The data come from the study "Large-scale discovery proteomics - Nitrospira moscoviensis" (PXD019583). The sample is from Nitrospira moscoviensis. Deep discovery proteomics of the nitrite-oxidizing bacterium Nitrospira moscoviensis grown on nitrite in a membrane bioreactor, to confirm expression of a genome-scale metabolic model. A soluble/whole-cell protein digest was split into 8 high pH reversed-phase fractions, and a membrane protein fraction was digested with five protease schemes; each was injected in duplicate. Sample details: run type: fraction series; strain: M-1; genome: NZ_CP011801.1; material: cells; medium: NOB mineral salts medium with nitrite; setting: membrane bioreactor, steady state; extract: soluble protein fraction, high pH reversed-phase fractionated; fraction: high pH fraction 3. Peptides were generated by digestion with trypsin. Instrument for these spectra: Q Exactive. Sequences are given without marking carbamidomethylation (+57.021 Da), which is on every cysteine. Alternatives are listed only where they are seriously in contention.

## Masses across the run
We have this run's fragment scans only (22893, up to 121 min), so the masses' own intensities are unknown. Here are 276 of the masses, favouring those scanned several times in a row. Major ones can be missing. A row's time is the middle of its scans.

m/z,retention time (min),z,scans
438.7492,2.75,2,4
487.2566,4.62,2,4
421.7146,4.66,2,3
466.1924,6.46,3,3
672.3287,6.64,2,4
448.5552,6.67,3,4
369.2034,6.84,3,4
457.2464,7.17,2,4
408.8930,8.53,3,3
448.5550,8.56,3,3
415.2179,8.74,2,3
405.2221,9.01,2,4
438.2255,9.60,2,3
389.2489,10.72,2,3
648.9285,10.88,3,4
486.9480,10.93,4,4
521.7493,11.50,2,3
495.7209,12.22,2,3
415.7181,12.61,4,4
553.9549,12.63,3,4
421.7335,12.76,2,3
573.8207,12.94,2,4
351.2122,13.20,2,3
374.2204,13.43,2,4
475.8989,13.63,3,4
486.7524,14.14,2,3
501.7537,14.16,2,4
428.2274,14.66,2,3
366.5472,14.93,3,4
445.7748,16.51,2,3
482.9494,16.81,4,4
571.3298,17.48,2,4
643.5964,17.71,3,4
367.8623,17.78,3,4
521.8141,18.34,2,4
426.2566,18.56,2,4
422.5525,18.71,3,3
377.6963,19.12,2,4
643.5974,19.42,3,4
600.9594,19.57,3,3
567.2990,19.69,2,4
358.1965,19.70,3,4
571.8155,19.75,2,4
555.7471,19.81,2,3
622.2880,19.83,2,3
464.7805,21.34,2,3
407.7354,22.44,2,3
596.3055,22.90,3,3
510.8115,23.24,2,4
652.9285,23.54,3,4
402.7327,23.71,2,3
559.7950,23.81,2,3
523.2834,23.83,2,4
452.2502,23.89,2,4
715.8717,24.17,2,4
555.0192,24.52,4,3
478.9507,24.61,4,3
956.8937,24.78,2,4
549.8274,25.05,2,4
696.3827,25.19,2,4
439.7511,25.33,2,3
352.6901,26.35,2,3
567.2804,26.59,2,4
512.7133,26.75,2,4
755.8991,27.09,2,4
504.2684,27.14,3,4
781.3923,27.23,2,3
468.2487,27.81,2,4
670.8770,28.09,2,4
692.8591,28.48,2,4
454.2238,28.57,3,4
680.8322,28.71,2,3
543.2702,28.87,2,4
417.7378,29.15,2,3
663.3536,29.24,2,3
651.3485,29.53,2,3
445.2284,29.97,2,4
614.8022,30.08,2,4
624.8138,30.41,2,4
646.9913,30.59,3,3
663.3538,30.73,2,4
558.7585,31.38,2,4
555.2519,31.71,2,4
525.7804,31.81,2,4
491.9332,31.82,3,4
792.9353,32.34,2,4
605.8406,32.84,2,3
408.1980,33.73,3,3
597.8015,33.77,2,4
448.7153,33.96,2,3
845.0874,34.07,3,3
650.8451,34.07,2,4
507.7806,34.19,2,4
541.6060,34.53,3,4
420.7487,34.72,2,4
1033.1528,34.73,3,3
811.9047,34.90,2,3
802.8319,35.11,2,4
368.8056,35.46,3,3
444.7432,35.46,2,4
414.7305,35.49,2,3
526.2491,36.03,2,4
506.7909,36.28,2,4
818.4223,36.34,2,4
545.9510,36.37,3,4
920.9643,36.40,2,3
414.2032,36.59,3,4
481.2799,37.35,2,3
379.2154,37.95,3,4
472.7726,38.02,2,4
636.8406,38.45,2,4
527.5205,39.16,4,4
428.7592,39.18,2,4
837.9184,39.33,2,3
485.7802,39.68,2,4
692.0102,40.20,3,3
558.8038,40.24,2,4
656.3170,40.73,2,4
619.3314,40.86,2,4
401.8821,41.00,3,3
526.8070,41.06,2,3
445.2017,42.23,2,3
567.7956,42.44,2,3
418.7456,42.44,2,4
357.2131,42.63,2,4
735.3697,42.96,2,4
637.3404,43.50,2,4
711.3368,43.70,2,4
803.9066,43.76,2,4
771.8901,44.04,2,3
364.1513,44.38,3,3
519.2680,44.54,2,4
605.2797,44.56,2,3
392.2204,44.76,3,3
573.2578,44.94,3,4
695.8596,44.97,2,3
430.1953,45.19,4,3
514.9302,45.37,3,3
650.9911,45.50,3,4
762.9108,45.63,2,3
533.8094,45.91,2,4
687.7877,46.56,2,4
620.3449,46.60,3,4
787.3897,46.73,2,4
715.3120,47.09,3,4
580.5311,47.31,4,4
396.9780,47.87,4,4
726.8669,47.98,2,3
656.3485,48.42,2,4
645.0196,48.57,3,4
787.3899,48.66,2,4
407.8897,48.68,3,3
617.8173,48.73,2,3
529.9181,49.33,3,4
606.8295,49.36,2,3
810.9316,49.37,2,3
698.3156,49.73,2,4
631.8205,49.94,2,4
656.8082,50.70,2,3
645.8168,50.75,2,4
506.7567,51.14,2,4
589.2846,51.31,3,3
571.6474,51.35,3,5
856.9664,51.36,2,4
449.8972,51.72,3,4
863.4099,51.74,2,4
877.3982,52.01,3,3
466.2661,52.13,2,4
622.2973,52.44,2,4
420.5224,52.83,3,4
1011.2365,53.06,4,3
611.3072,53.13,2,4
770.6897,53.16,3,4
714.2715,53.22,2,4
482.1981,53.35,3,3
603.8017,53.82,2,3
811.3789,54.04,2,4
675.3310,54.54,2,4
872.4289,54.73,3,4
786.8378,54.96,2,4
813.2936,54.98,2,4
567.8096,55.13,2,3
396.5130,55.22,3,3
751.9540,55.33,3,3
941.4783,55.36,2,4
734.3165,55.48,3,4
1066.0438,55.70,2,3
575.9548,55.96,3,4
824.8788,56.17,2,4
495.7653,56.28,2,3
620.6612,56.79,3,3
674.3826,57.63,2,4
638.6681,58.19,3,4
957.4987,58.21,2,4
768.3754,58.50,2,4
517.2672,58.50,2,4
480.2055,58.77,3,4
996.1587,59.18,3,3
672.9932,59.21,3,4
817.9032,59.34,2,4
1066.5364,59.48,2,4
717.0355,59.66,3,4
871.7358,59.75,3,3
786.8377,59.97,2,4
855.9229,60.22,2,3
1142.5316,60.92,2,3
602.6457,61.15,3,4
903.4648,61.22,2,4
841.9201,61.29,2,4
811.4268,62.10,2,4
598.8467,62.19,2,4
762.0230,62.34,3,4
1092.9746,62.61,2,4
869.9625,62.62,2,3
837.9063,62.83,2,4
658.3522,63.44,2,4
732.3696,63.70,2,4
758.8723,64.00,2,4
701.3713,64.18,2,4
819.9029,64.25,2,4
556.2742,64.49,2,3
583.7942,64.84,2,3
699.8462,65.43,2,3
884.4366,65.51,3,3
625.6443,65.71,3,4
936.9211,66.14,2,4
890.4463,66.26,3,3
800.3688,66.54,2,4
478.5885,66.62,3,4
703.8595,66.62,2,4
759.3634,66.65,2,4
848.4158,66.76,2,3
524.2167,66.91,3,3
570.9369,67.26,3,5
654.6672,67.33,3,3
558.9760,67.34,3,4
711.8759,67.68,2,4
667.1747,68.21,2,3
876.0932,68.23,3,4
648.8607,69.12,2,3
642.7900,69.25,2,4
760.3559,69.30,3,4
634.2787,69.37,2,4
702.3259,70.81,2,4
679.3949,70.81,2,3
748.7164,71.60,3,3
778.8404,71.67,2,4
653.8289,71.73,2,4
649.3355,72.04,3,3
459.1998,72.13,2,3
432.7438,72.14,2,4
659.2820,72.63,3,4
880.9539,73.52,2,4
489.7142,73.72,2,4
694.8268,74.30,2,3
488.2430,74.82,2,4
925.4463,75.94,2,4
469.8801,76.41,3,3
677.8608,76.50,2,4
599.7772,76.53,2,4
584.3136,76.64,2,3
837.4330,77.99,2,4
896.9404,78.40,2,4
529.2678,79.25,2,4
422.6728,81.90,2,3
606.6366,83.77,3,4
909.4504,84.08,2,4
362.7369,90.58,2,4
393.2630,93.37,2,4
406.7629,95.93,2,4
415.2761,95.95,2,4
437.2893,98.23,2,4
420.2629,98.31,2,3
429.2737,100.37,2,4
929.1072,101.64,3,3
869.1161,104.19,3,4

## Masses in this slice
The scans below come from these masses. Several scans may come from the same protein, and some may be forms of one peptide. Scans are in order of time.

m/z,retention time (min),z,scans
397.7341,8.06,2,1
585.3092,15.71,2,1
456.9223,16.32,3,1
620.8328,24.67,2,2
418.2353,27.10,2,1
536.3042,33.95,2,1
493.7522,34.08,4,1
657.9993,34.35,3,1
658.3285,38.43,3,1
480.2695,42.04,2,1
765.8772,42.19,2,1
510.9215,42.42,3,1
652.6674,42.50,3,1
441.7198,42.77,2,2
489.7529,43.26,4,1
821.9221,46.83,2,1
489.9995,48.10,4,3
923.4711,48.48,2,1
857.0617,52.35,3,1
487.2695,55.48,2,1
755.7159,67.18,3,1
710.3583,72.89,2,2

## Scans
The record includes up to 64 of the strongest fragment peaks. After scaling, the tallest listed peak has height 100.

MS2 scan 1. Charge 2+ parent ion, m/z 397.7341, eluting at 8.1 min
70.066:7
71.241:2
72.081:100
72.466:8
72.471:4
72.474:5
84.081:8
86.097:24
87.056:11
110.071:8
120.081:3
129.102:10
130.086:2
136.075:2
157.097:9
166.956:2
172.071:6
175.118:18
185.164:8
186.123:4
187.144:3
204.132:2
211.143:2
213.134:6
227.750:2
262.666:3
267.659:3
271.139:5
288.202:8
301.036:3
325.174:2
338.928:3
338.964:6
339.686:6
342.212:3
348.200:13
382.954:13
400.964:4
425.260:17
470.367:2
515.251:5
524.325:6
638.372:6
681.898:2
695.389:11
Rank 1: VGNVHIR
How sure: confident
Protein: Uncharacterized protein (NITMOv2_3123, A0A0K2GFZ0)
Fragment annotation: V immonium (72.08); L/I immonium (86.10); N immonium (87.06); H immonium (110.07); a2 (129.10); b2 (157.10); internal GN (172.07); y1 (175.12); y4 2+ (262.67); b3 (271.14); y2 (288.20); y6-NH3 2+ (339.69); y6 2+ (348.20); y3 (425.26); y4 (524.33); y5 (638.37); y6 (695.39)

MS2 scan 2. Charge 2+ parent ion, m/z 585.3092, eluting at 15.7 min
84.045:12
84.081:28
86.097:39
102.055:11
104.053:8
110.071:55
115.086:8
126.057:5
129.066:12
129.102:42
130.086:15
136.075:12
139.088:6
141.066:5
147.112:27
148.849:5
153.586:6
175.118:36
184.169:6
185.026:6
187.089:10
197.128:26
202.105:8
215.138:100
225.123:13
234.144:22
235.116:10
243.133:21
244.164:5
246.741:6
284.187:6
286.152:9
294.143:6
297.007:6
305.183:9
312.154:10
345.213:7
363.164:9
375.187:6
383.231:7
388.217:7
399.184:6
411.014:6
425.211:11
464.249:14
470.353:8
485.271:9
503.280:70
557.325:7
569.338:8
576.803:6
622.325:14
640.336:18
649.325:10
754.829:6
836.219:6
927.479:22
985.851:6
Rank 1: ELSSLHPTASK
How sure: confident
Protein: Carbamoyltransferase (NITMOv2_0344, A0A0K2G849)
Fragment annotation: E-H2O immonium (84.05); K-NH3 immonium (84.08); L/I immonium (86.10); a1 (102.06); H immonium (110.07); y1-H2O (129.10); y1-NH3 (130.09); y1 (147.11); a2 (215.14); b2-H2O (225.12); y2 (234.14); internal HP (235.12); b2 (243.13); y3 (305.18); b3-H2O (312.15); y4-H2O (388.22); b4-H2O (399.18); internal SSLH (425.21); y9 2+ (464.25); y5-H2O (485.27); y5 (503.28); parent-NH3 2+ (576.80); y6-H2O (622.33); y6 (640.34); b6-H2O (649.33); y9 (927.48)

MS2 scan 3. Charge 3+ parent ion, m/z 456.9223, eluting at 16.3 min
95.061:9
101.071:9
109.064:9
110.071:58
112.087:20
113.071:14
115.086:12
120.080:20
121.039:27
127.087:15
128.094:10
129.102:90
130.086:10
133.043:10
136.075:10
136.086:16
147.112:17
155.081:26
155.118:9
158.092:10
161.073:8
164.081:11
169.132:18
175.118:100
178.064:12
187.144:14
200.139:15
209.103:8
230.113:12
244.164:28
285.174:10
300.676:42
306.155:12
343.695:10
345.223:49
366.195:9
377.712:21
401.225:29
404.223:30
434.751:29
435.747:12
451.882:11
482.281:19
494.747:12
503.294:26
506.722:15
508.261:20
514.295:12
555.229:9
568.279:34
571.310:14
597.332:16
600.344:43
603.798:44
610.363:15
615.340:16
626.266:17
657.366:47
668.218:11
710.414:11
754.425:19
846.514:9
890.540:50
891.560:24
Rank 1: KAIGSGTPGPVTQR
How sure: confident
Protein: branched-chain-amino-acid transaminase (ilvE, A0A0K2GI80)
Fragment annotation: Q immonium (101.07); R-NH3 immonium (112.09); y1-NH3 (158.09); y1 (175.12); b2 (200.14); y5 2+ (300.68); y7 2+ (377.71); y3 (404.22); y4 (503.29); b6 (514.30); b7-H2O (597.33); y5 (600.34); b7 (615.34); y6 (657.37); y7 (754.43)

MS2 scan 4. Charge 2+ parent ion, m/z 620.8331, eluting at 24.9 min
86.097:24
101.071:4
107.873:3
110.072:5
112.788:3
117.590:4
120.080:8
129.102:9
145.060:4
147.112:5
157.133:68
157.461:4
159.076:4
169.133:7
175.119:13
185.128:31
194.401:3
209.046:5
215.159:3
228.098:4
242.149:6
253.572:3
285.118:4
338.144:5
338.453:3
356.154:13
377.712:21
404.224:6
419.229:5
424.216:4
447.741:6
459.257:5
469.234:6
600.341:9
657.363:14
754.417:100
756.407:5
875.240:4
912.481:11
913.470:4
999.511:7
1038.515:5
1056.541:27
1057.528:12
Against scan 3, this peptide measures about 128.09 Da lighter. Shared peaks include that scan's y1, y3, y5, y6, y7 and y7 2+.
Rank 1: AIGSGTPGPVTQR
How sure: confident
Protein: branched-chain-amino-acid transaminase (ilvE, A0A0K2GI80)
Fragment annotation: L/I immonium (86.10); Q immonium (101.07); internal GS (145.06); a2 (157.13); internal GT (159.08); y1 (175.12); b2 (185.13); b3 (242.15); y7 2+ (377.71); y3 (404.22); y8-H2O 2+ (419.23); y9-H2O 2+ (447.74); b6-H2O (469.23); y5 (600.34); y6 (657.36); y7 (754.42); y9 (912.48); y10 (999.51); y11-H2O (1038.52); y11 (1056.54)

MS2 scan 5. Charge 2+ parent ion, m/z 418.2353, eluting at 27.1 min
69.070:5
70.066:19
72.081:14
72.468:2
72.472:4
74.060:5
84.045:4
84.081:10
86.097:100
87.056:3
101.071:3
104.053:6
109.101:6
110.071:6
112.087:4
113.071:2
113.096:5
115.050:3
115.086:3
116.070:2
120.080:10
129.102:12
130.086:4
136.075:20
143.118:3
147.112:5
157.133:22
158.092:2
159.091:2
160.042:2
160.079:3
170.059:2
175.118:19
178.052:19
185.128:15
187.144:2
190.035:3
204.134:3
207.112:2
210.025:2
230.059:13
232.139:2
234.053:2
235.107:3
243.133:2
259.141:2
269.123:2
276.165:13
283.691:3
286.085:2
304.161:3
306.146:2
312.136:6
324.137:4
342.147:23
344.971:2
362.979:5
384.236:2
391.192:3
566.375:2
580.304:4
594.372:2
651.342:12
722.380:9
Rank 1: IAAYLER
How sure: confident
Protein: Cytochrome c domain-containing protein (NITMOv2_3783, A0A0K2GH44)
Fragment annotation: E-H2O immonium (84.05); L/I immonium (86.10); R-NH3 immonium (112.09); Y immonium (136.08); a2 (157.13); y1-NH3 (158.09); y1 (175.12); b2 (185.13); internal AY-CO (207.11); internal AY (235.11); internal LE (243.13); y2 (304.16); internal AAY (306.15); y4 (580.30); y5 (651.34); y6 (722.38)

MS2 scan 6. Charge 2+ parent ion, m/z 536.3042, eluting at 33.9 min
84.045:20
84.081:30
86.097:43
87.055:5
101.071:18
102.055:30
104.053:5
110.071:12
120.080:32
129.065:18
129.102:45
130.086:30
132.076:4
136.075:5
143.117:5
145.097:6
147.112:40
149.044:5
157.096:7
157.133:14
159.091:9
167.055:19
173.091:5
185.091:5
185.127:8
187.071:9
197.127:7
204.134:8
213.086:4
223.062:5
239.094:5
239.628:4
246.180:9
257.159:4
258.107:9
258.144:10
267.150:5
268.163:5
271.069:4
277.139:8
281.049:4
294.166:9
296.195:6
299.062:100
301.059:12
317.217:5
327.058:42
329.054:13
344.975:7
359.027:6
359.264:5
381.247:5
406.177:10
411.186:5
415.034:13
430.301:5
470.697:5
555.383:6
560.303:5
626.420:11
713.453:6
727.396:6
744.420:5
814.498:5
Rank 1: AGETSPVALVK
How sure: confident
Protein: Orotate phosphoribosyltransferase (Modular protein) (NITMOv2_4557, A0A0K2GJ23)
Fragment annotation: E-H2O immonium (84.05); K-NH3 immonium (84.08); L/I immonium (86.10); a2 (101.07); E immonium (102.06); b2 (129.07); y1-H2O (129.10); y1-NH3 (130.09); y1 (147.11); y2 (246.18); b3 (258.11); internal PVA (268.16); y3 (359.26); internal PVAL (381.25); y4 (430.30); y6 (626.42); y7 (713.45); y8 (814.50)

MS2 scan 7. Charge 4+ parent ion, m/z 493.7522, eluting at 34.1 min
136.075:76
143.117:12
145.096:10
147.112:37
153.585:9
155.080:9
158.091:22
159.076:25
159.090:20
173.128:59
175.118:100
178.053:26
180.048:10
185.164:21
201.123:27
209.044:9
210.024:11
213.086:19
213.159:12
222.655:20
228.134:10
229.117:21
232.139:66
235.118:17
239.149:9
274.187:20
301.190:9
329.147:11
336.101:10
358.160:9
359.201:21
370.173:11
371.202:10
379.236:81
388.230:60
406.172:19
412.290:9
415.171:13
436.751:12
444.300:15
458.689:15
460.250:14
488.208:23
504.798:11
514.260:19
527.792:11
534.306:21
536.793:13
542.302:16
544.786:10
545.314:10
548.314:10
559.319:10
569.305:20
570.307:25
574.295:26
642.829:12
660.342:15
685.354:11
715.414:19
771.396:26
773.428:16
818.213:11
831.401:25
Rank 1: VREEM[+15.9949]GIKLPDNGENVR
How sure: confident
Protein: 2-oxoglutarate:ferredoxin oxidoreductase delta subunit (forD, A0A0K2G932)
Fragment annotation: y1-NH3 (158.09); y1 (175.12); b2-NH3 (239.15); y2 (274.19); y3-NH3 (371.20); y3 (388.23); internal GIKL (412.29); b4 (514.26); b9-H2O 2+ (527.79); b9 2+ (536.79); y5 (574.30); b11 2+ (642.83); b7 (831.40)

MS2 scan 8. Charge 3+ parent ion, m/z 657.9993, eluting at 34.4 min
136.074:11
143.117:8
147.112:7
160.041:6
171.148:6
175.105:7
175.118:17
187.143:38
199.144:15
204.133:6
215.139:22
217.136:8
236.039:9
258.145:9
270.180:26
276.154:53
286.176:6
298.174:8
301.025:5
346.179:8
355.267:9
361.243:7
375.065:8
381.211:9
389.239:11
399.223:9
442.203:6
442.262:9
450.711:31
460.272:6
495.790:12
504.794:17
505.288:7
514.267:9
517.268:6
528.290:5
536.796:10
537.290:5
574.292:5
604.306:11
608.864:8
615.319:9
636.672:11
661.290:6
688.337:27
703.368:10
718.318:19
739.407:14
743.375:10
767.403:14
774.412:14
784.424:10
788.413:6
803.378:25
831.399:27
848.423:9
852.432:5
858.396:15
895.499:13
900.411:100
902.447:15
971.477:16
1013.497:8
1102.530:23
Same neutral mass as scan 7, in a different charge state and at about the same time. The peaks in common include that scan's b4, b7, b9 2+, y1 and y5.
Rank 1: VREEM[+15.9949]GIKLPDNGENVR
How sure: confident
Protein: 2-oxoglutarate:ferredoxin oxidoreductase delta subunit (forD, A0A0K2G932)
Fragment annotation: y1 (175.12); internal IKL (355.27); y8-NH3 2+ (442.20); y8 2+ (450.71); b4 (514.27); y4 (517.27); b9-NH3 2+ (528.29); b9 2+ (536.80); y5 (574.29); parent-CH4SO 3+ (636.67); b5 (661.29); y6 (688.34); b6 (718.32); b7-CH4SO (767.40); y7 (803.38); b7 (831.40); b8-CH4SO (895.50); y8 (900.41); y9 (1013.50)

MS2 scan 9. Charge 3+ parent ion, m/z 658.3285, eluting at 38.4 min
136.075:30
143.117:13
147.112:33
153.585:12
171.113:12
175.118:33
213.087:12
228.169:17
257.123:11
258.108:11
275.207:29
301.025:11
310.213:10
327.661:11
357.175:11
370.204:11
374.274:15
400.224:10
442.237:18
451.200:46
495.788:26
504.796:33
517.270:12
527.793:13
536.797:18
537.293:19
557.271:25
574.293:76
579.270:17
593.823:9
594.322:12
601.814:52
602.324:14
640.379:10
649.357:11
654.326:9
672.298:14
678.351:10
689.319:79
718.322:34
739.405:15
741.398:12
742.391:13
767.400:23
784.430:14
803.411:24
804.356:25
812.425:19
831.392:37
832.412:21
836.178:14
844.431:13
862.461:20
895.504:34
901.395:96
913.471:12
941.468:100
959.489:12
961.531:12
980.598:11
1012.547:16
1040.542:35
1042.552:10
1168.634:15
Relative to scan 7, the neutral mass is about 0.98 Da heavier. Shared peaks include that scan's b7, b9 2+, y1 and y5.
Rank 1: VREEM[+15.9949]GIKLPDN[+0.9840]GENVR
How sure: confident
Protein: 2-oxoglutarate:ferredoxin oxidoreductase delta subunit (forD, A0A0K2G932)
Fragment annotation: y1 (175.12); y8 2+ (451.20); y4 (517.27); b9-H2O 2+ (527.79); b9 2+ (536.80); y5-NH3 (557.27); y5 (574.29); y6-NH3 (672.30); y6 (689.32); b6 (718.32); b7-CH4SO (767.40); y7 (804.36); b7 (831.39); y8 (901.40); b8 (959.49)

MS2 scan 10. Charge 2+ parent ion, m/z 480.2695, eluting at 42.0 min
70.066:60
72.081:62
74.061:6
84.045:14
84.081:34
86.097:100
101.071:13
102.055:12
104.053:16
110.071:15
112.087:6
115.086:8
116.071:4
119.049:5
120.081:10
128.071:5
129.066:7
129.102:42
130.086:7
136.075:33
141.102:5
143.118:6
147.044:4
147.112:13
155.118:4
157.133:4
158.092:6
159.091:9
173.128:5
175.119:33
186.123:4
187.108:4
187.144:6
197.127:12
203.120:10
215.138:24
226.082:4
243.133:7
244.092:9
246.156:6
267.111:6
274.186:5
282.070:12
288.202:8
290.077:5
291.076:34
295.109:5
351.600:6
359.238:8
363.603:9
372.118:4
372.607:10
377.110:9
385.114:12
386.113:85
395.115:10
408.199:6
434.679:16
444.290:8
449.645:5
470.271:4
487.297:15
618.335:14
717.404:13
Rank 1: EIVMQLAR
How sure: confident
Protein: branched-chain-amino-acid transaminase (ilvE, A0A0K2GI80)
Fragment annotation: V immonium (72.08); E-H2O immonium (84.05); L/I immonium (86.10); Q immonium (101.07); a1 (102.06); M immonium (104.05); R-NH3 immonium (112.09); y1-NH3 (158.09); y1 (175.12); a2 (215.14); b2 (243.13); y2 (246.16); y3 (359.24); y4-NH3 (470.27); y4 (487.30); y5 (618.34); y6 (717.40)

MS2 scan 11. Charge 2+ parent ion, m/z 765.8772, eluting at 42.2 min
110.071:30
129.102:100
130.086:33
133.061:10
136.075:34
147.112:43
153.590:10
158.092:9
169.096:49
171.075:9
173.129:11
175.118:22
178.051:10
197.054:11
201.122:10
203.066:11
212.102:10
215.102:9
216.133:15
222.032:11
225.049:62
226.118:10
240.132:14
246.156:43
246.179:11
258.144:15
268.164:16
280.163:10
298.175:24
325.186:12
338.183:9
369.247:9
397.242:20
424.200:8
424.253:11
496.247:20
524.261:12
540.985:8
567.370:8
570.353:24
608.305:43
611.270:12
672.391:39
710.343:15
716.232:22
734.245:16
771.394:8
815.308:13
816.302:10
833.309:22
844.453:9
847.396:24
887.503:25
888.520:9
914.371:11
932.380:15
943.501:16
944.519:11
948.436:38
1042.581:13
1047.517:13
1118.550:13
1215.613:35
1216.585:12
Rank 1: SDIPAVTHVDYSAR
How sure: confident
Protein: Carbamoyltransferase (NITMOv2_0344, A0A0K2G849)
Fragment annotation: H immonium (110.07); Y immonium (136.08); y1-NH3 (158.09); y1 (175.12); b2 (203.07); y2 (246.16); internal PAV (268.16); y7 2+ (424.20); y4 (496.25); y9 2+ (524.26); y11 2+ (608.31); y5 (611.27); y6 (710.34); y7 (847.40); y8 (948.44); y9 (1047.52); y10 (1118.55); y11 (1215.61)

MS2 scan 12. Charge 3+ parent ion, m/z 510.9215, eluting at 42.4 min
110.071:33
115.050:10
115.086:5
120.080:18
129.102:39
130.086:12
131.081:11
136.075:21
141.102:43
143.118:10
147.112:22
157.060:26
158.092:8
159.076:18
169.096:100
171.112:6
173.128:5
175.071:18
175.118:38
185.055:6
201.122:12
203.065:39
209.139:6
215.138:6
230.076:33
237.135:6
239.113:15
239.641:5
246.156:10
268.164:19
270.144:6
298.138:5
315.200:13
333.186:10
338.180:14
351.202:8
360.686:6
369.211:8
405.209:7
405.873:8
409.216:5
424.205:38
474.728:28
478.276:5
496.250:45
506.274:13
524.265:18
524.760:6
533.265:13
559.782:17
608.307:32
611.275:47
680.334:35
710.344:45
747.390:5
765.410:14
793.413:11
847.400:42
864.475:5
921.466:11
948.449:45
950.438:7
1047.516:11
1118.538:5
The same neutral mass as scan 11, in a different charge state and at about the same time. Recurring here: that scan's y5, y6, y7, y7 2+, y8, y9, y9 2+ and y11 2+.
Rank 1: SDIPAVTHVDYSAR
How sure: confident
Protein: Carbamoyltransferase (NITMOv2_0344, A0A0K2G849)
Fragment annotation: H immonium (110.07); internal SA-CO (131.08); Y immonium (136.08); internal PA-CO (141.10); internal AV-CO (143.12); y1-NH3 (158.09); internal SA (159.08); internal PA (169.10); internal AV (171.11); internal VT-CO (173.13); a2 (175.07); y1 (175.12); b2-H2O (185.06); internal VT (201.12); b2 (203.07); internal HV-CO (209.14); internal HV (237.14); internal TH (239.11); y2 (246.16); internal PAV (268.16); b3-H2O (298.14); y3 (333.19); internal VTH (338.18); internal PAVT (369.21); y11 3+ (405.87); internal AVTH (409.22); y7 2+ (424.21); y8 2+ (474.73); y4 (496.25); internal PAVTH (506.27); y9 2+ (524.27); y10 2+ (559.78); y11 2+ (608.31); y5 (611.28); y6 (710.34); y7 (847.40); y8 (948.45); y9 (1047.52)

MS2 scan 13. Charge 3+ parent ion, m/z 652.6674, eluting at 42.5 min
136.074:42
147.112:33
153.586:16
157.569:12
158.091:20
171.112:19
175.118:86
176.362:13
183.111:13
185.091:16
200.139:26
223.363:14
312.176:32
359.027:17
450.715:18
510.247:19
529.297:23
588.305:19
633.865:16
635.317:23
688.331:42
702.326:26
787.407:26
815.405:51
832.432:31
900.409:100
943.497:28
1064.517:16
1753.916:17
Compared with scan 8, this peptide measures about 16.00 Da lighter. Shared peaks include that scan's y1, y6, y8 and y8 2+. Shifted by that mass: that scan's b6 to 702.33, b7 to 815.41.
Rank 1: VREEMGIKLPDNGENVR
How sure: fairly confident
Protein: 2-oxoglutarate:ferredoxin oxidoreductase delta subunit (forD, A0A0K2G932)
Fragment annotation: y1-NH3 (158.09); internal GI (171.11); y1 (175.12); y8 2+ (450.72); y6 (688.33); b6 (702.33); a7 (787.41); b7 (815.41); y8 (900.41); b8 (943.50)

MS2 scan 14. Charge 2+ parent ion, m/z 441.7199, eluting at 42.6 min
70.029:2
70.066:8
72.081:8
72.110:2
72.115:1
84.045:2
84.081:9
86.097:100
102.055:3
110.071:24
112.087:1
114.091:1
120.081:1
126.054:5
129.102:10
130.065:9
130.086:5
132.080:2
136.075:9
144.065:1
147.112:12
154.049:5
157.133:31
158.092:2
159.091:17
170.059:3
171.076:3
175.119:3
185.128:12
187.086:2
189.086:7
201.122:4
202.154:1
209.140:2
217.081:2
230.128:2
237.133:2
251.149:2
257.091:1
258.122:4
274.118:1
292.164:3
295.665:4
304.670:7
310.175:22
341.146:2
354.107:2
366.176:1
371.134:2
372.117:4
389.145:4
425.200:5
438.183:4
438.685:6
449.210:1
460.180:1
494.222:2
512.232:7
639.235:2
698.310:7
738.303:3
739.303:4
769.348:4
Rank 1: LAWSDYK
How sure: confident
Protein: Orotate phosphoribosyltransferase (Modular protein) (NITMOv2_4557, A0A0K2GJ23)
Fragment annotation: K-NH3 immonium (84.08); L/I immonium (86.10); y1-H2O (129.10); y1-NH3 (130.09); Y immonium (136.08); y1 (147.11); a2 (157.13); W immonium (159.09); b2 (185.13); internal AW-CO (230.13); internal AW (258.12); internal WS (274.12); y2-H2O (292.16); y2 (310.18); y5-NH3 2+ (341.15); internal WSD-H2O (371.13); internal WSD (389.15); y3 (425.20); internal AWSD (460.18); y4-H2O (494.22); y4 (512.23); y5 (698.31); y6 (769.35)

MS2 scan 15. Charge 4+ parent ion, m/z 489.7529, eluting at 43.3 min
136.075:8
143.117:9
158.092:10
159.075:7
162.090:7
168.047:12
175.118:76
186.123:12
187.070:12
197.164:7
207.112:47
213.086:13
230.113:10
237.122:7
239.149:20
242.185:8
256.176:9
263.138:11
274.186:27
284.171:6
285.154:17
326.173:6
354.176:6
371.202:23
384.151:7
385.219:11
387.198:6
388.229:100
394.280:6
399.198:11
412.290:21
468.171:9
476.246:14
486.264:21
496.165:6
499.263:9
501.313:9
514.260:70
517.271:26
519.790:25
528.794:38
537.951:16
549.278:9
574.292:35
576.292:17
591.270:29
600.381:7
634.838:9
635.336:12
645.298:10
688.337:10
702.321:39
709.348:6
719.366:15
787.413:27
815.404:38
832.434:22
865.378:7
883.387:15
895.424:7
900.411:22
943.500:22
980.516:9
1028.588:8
The same neutral mass as scan 13, at another charge. The peaks in common include that scan's b6, b7, b8, y1, y6 and y8.
Rank 1: VREEMGIKLPDNGENVR
How sure: confident
Protein: 2-oxoglutarate:ferredoxin oxidoreductase delta subunit (forD, A0A0K2G932)
Fragment annotation: y1-NH3 (158.09); internal GE-CO (159.08); y1 (175.12); internal GE (187.07); internal PD (213.09); b2-NH3 (239.15); internal IK (242.19); b2 (256.18); y2 (274.19); y3-NH3 (371.20); internal PDNG (384.15); b3 (385.22); y3 (388.23); b7-H2O 2+ (399.20); internal GIKL (412.29); a4 (486.26); y4-H2O (499.26); b4 (514.26); y4 (517.27); b9-H2O 2+ (519.79); b9 2+ (528.79); y5 (574.29); b11 2+ (634.84); b11 2+ isotope (635.34); b5 (645.30); y6 (688.34); b6 (702.32); a7 (787.41); b7 (815.40); y8-NH3 (883.39); y8 (900.41); b8 (943.50)

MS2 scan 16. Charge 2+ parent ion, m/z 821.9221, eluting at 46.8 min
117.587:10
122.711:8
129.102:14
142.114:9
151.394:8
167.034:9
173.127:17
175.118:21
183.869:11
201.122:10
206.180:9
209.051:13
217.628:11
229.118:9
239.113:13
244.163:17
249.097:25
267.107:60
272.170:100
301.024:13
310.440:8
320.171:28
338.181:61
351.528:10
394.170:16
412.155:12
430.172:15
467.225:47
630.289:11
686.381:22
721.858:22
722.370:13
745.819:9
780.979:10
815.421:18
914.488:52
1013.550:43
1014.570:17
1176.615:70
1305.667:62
Rank 1: TVHEYVVESVVEPR
How sure: confident
Protein: Cytochrome c domain-containing protein (NITMOv2_3783, A0A0K2GH44)
Fragment annotation: a2 (173.13); y1 (175.12); b2 (201.12); internal VE (229.12); internal HE-CO (239.11); internal HE-H2O (249.10); internal HE (267.11); y2 (272.17); b3-H2O (320.17); b3 (338.18); internal HEY (430.17); b4 (467.23); b5 (630.29); y6 (686.38); y12 2+ (721.86); y7 (815.42); y8 (914.49); y9 (1013.55); y10 (1176.62); y11 (1305.67)

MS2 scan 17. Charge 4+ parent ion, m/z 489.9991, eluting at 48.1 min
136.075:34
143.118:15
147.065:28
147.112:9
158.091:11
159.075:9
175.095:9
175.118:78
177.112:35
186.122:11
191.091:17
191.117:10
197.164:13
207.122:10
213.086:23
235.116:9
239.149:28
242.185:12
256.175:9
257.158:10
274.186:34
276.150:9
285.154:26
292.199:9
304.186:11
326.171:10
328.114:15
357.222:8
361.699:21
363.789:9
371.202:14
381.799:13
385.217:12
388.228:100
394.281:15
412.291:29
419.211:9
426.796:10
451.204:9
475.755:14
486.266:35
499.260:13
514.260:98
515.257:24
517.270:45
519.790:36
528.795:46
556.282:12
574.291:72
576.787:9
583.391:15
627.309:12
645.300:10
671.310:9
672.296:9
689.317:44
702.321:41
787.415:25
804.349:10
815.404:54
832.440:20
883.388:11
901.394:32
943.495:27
Compared with scan 15, this peptide measures about 0.98 Da heavier. Recurring here: scan 15's b7, b8, b9 2+, y1, y2, y3, y4 and y5. Shifted by that mass: that scan's y6 to 689.32, y8 to 901.39.
Rank 1: VREEMGIKLPDN[+0.9840]GENVR
How sure: confident
Protein: 2-oxoglutarate:ferredoxin oxidoreductase delta subunit (forD, A0A0K2G932)
Fragment annotation: y1-NH3 (158.09); y1 (175.12); internal PD (213.09); b2-NH3 (239.15); internal IK (242.19); b2 (256.18); y2-NH3 (257.16); y2 (274.19); internal LPD (326.17); internal PDN[+0.9840] (328.11); a3 (357.22); y3-NH3 (371.20); b3 (385.22); y3 (388.23); internal GIKL (412.29); y8 2+ (451.20); a4 (486.27); y4-H2O (499.26); b4 (514.26); y4 (517.27); b9-H2O 2+ (519.79); b9 2+ (528.80); y5-H2O (556.28); y5 (574.29); b5 (645.30); y6-H2O (671.31); y6-NH3 (672.30); y6 (689.32); b6 (702.32); a7 (787.42); y7 (804.35); b7 (815.40); y8-H2O (883.39); y8 (901.39); b8 (943.50)

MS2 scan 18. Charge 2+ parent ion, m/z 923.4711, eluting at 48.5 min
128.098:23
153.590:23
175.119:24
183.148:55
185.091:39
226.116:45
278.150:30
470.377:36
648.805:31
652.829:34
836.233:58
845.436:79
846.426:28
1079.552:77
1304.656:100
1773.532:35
Rank 1: TTEPLPQPHPIVEEMK
How sure: fairly confident
Protein: DNA mismatch repair protein MutS (mutS, A0A0K2GIR2)
Fragment annotation: b2-H2O (185.09); internal PQ (226.12); y2 (278.15); y11 2+ (652.83); y7 (845.44); b8-H2O (846.43); y9 (1079.55); y11 (1304.66)

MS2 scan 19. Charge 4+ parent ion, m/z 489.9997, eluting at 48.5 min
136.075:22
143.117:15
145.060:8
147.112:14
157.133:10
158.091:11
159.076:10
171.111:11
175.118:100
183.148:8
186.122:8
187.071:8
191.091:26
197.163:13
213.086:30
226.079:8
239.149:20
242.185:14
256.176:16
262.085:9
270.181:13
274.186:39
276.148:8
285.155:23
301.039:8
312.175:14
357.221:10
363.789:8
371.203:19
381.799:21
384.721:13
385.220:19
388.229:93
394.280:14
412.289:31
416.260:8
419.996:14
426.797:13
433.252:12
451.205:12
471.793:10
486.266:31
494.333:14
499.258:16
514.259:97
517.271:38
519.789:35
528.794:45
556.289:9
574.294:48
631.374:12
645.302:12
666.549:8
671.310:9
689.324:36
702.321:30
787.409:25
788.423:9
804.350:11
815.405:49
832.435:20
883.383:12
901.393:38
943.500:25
Same precursor as scan 17 and at about the same time. The peaks in common include that scan's y2, y3, y4, y5, y6, y7, y8 and y8 2+.
Rank 1: VREEMGIKLPDN[+0.9840]GENVR
How sure: confident
Protein: 2-oxoglutarate:ferredoxin oxidoreductase delta subunit (forD, A0A0K2G932)
Fragment annotation: internal GI-CO (143.12); y1-NH3 (158.09); internal GE-CO (159.08); internal GI (171.11); y1 (175.12); internal GE (187.07); internal PD (213.09); b2-NH3 (239.15); internal IK (242.19); b2 (256.18); y2 (274.19); a3 (357.22); y3-NH3 (371.20); b3 (385.22); y3 (388.23); internal GIKL (412.29); y8 2+ (451.21); a4 (486.27); y4-H2O (499.26); b4 (514.26); y4 (517.27); b9-H2O 2+ (519.79); b9 2+ (528.79); y5-H2O (556.29); y5 (574.29); b5 (645.30); y6-H2O (671.31); y6 (689.32); b6 (702.32); a7 (787.41); y7 (804.35); b7 (815.41); y8-H2O (883.38); y8 (901.39); b8 (943.50)

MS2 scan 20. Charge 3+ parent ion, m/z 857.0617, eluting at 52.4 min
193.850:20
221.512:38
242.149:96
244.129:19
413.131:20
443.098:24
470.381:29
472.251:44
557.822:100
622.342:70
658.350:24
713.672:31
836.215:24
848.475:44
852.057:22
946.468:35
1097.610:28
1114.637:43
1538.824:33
Rank 1: not identified

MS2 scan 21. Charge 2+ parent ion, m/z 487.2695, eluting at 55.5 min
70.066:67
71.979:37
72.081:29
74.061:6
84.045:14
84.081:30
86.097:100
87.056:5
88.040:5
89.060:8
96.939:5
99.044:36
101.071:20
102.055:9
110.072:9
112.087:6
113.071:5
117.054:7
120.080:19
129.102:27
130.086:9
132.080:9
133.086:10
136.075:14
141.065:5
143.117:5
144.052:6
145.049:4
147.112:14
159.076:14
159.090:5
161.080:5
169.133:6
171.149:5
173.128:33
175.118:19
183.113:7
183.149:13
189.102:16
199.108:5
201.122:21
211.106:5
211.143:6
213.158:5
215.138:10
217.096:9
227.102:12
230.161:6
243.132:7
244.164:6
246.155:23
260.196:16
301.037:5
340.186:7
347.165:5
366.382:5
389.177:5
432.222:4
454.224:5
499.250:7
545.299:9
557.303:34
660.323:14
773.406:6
Rank 1: SLIDLADAR
How sure: confident
Protein: tRNA-specific 2-thiouridylase MnmA (mnmA, A0A0K2G703)
Fragment annotation: L/I immonium (86.10); D immonium (88.04); R-NH3 immonium (112.09); a2 (173.13); y1 (175.12); b2-H2O (183.11); b2 (201.12); y2 (246.16); y4 (432.22); y5 (545.30); y6 (660.32); y7 (773.41)

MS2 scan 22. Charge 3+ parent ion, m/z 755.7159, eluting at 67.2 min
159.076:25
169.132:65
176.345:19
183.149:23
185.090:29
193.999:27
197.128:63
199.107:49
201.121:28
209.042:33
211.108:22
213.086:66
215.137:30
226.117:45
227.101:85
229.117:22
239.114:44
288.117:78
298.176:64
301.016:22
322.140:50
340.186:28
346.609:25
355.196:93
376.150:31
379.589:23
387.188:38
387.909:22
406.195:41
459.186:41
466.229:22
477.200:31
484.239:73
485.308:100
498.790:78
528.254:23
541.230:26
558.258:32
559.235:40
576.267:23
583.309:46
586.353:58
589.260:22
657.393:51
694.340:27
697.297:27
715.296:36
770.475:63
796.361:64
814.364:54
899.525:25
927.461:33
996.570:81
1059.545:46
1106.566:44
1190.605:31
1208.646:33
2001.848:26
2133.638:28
Rank 1: THPDYTVIEPDPELATPQIK as its M+1 isotope
How sure: confident
Protein: DNA polymerase III subunit delta' (holB, A0A0K2GFV6)
Fragment annotation: b2 (239.11); internal IEP (340.19); internal PDY (376.15); internal PDYT (477.20); y4 (485.31); y9 2+ (498.79); internal PDYTV (576.27); y5 (586.35); y6 (657.39); b6-H2O (697.30); b6 (715.30); y7 (770.48); b7-H2O (796.36); b7 (814.36); y8 (899.53); b8 (927.46); y9 (996.57); y11 (1208.65)

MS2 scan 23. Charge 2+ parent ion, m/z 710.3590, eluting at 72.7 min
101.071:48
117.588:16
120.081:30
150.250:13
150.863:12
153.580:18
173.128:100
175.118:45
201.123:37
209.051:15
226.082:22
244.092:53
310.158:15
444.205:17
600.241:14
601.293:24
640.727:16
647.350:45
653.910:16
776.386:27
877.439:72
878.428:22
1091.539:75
Rank 1: SIQDVTEEVMLR
How sure: confident
Protein: Carbamoyltransferase (NITMOv2_0344, A0A0K2G849)
Fragment annotation: Q immonium (101.07); a2 (173.13); y1 (175.12); b2 (201.12); internal QD (244.09); b4 (444.21); y10-H2O 2+ (601.29); y5 (647.35); y6 (776.39); y7 (877.44); y9 (1091.54)

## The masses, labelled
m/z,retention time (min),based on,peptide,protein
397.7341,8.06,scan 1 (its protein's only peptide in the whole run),VGNVHIR,Uncharacterized protein (A0A0K2GFZ0) (rests on one peptide)
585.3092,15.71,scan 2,ELSSLHPTASK,Carbamoyltransferase (A0A0K2G849)
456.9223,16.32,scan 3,KAIGSGTPGPVTQR,ilvE
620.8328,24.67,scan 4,AIGSGTPGPVTQR,ilvE
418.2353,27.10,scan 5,IAAYLER,Cytochrome c domain-containing protein (A0A0K2GH44)
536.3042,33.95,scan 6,AGETSPVALVK,Orotate phosphoribosyltransferase (Modular protein) (A0A0K2GJ23)
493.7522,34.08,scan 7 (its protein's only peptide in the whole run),VREEM[+15.9949]GIKLPDNGENVR,forD (rests on one peptide)
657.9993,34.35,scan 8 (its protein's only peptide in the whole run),VREEM[+15.9949]GIKLPDNGENVR,forD (rests on one peptide)
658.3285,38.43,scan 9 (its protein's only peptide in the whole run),VREEM[+15.9949]GIKLPDN[+0.9840]GENVR,forD (rests on one peptide)
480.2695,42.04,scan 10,EIVMQLAR,ilvE
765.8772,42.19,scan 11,SDIPAVTHVDYSAR,Carbamoyltransferase (A0A0K2G849)
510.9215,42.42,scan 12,SDIPAVTHVDYSAR,Carbamoyltransferase (A0A0K2G849)
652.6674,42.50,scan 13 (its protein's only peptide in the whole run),VREEMGIKLPDNGENVR,forD (rests on one peptide)
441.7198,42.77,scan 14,LAWSDYK,Orotate phosphoribosyltransferase (Modular protein) (A0A0K2GJ23)
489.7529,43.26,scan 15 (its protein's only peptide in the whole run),VREEMGIKLPDNGENVR,forD (rests on one peptide)
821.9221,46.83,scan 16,TVHEYVVESVVEPR,Cytochrome c domain-containing protein (A0A0K2GH44)
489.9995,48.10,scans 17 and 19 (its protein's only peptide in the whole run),VREEMGIKLPDN[+0.9840]GENVR,forD (rests on one peptide)
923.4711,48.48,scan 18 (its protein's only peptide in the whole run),TTEPLPQPHPIVEEMK,mutS (rests on one peptide)
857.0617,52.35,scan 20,unassigned,-
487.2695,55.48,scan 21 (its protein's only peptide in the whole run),SLIDLADAR,mnmA (rests on one peptide)
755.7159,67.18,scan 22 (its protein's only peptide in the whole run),THPDYTVIEPDPELATPQIK as its M+1 isotope,holB (rests on one peptide)
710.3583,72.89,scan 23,SIQDVTEEVMLR,Carbamoyltransferase (A0A0K2G849)

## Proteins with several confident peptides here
- Scans 2, 11, 12 and 23: 3 peptides of Carbamoyltransferase (NITMOv2_0344, A0A0K2G849). These scans cover residues 113-123, 282-293 and 515-528 of its 615 residues.
- Scans 3, 4 and 10: 3 peptides of branched-chain-amino-acid transaminase (ilvE, A0A0K2GI80). These scans cover residues 216-223 and 263-276 of its 290 residues.
- Scans 5 and 16: 2 peptides of Cytochrome c domain-containing protein (NITMOv2_3783, A0A0K2GH44). These scans cover residues 121-134 and 162-168 of its 173 residues.
- Scans 6 and 14: 2 peptides of Orotate phosphoribosyltransferase (Modular protein) (NITMOv2_4557, A0A0K2GJ23). These scans cover residues 37-43 and 141-151 of its 169 residues.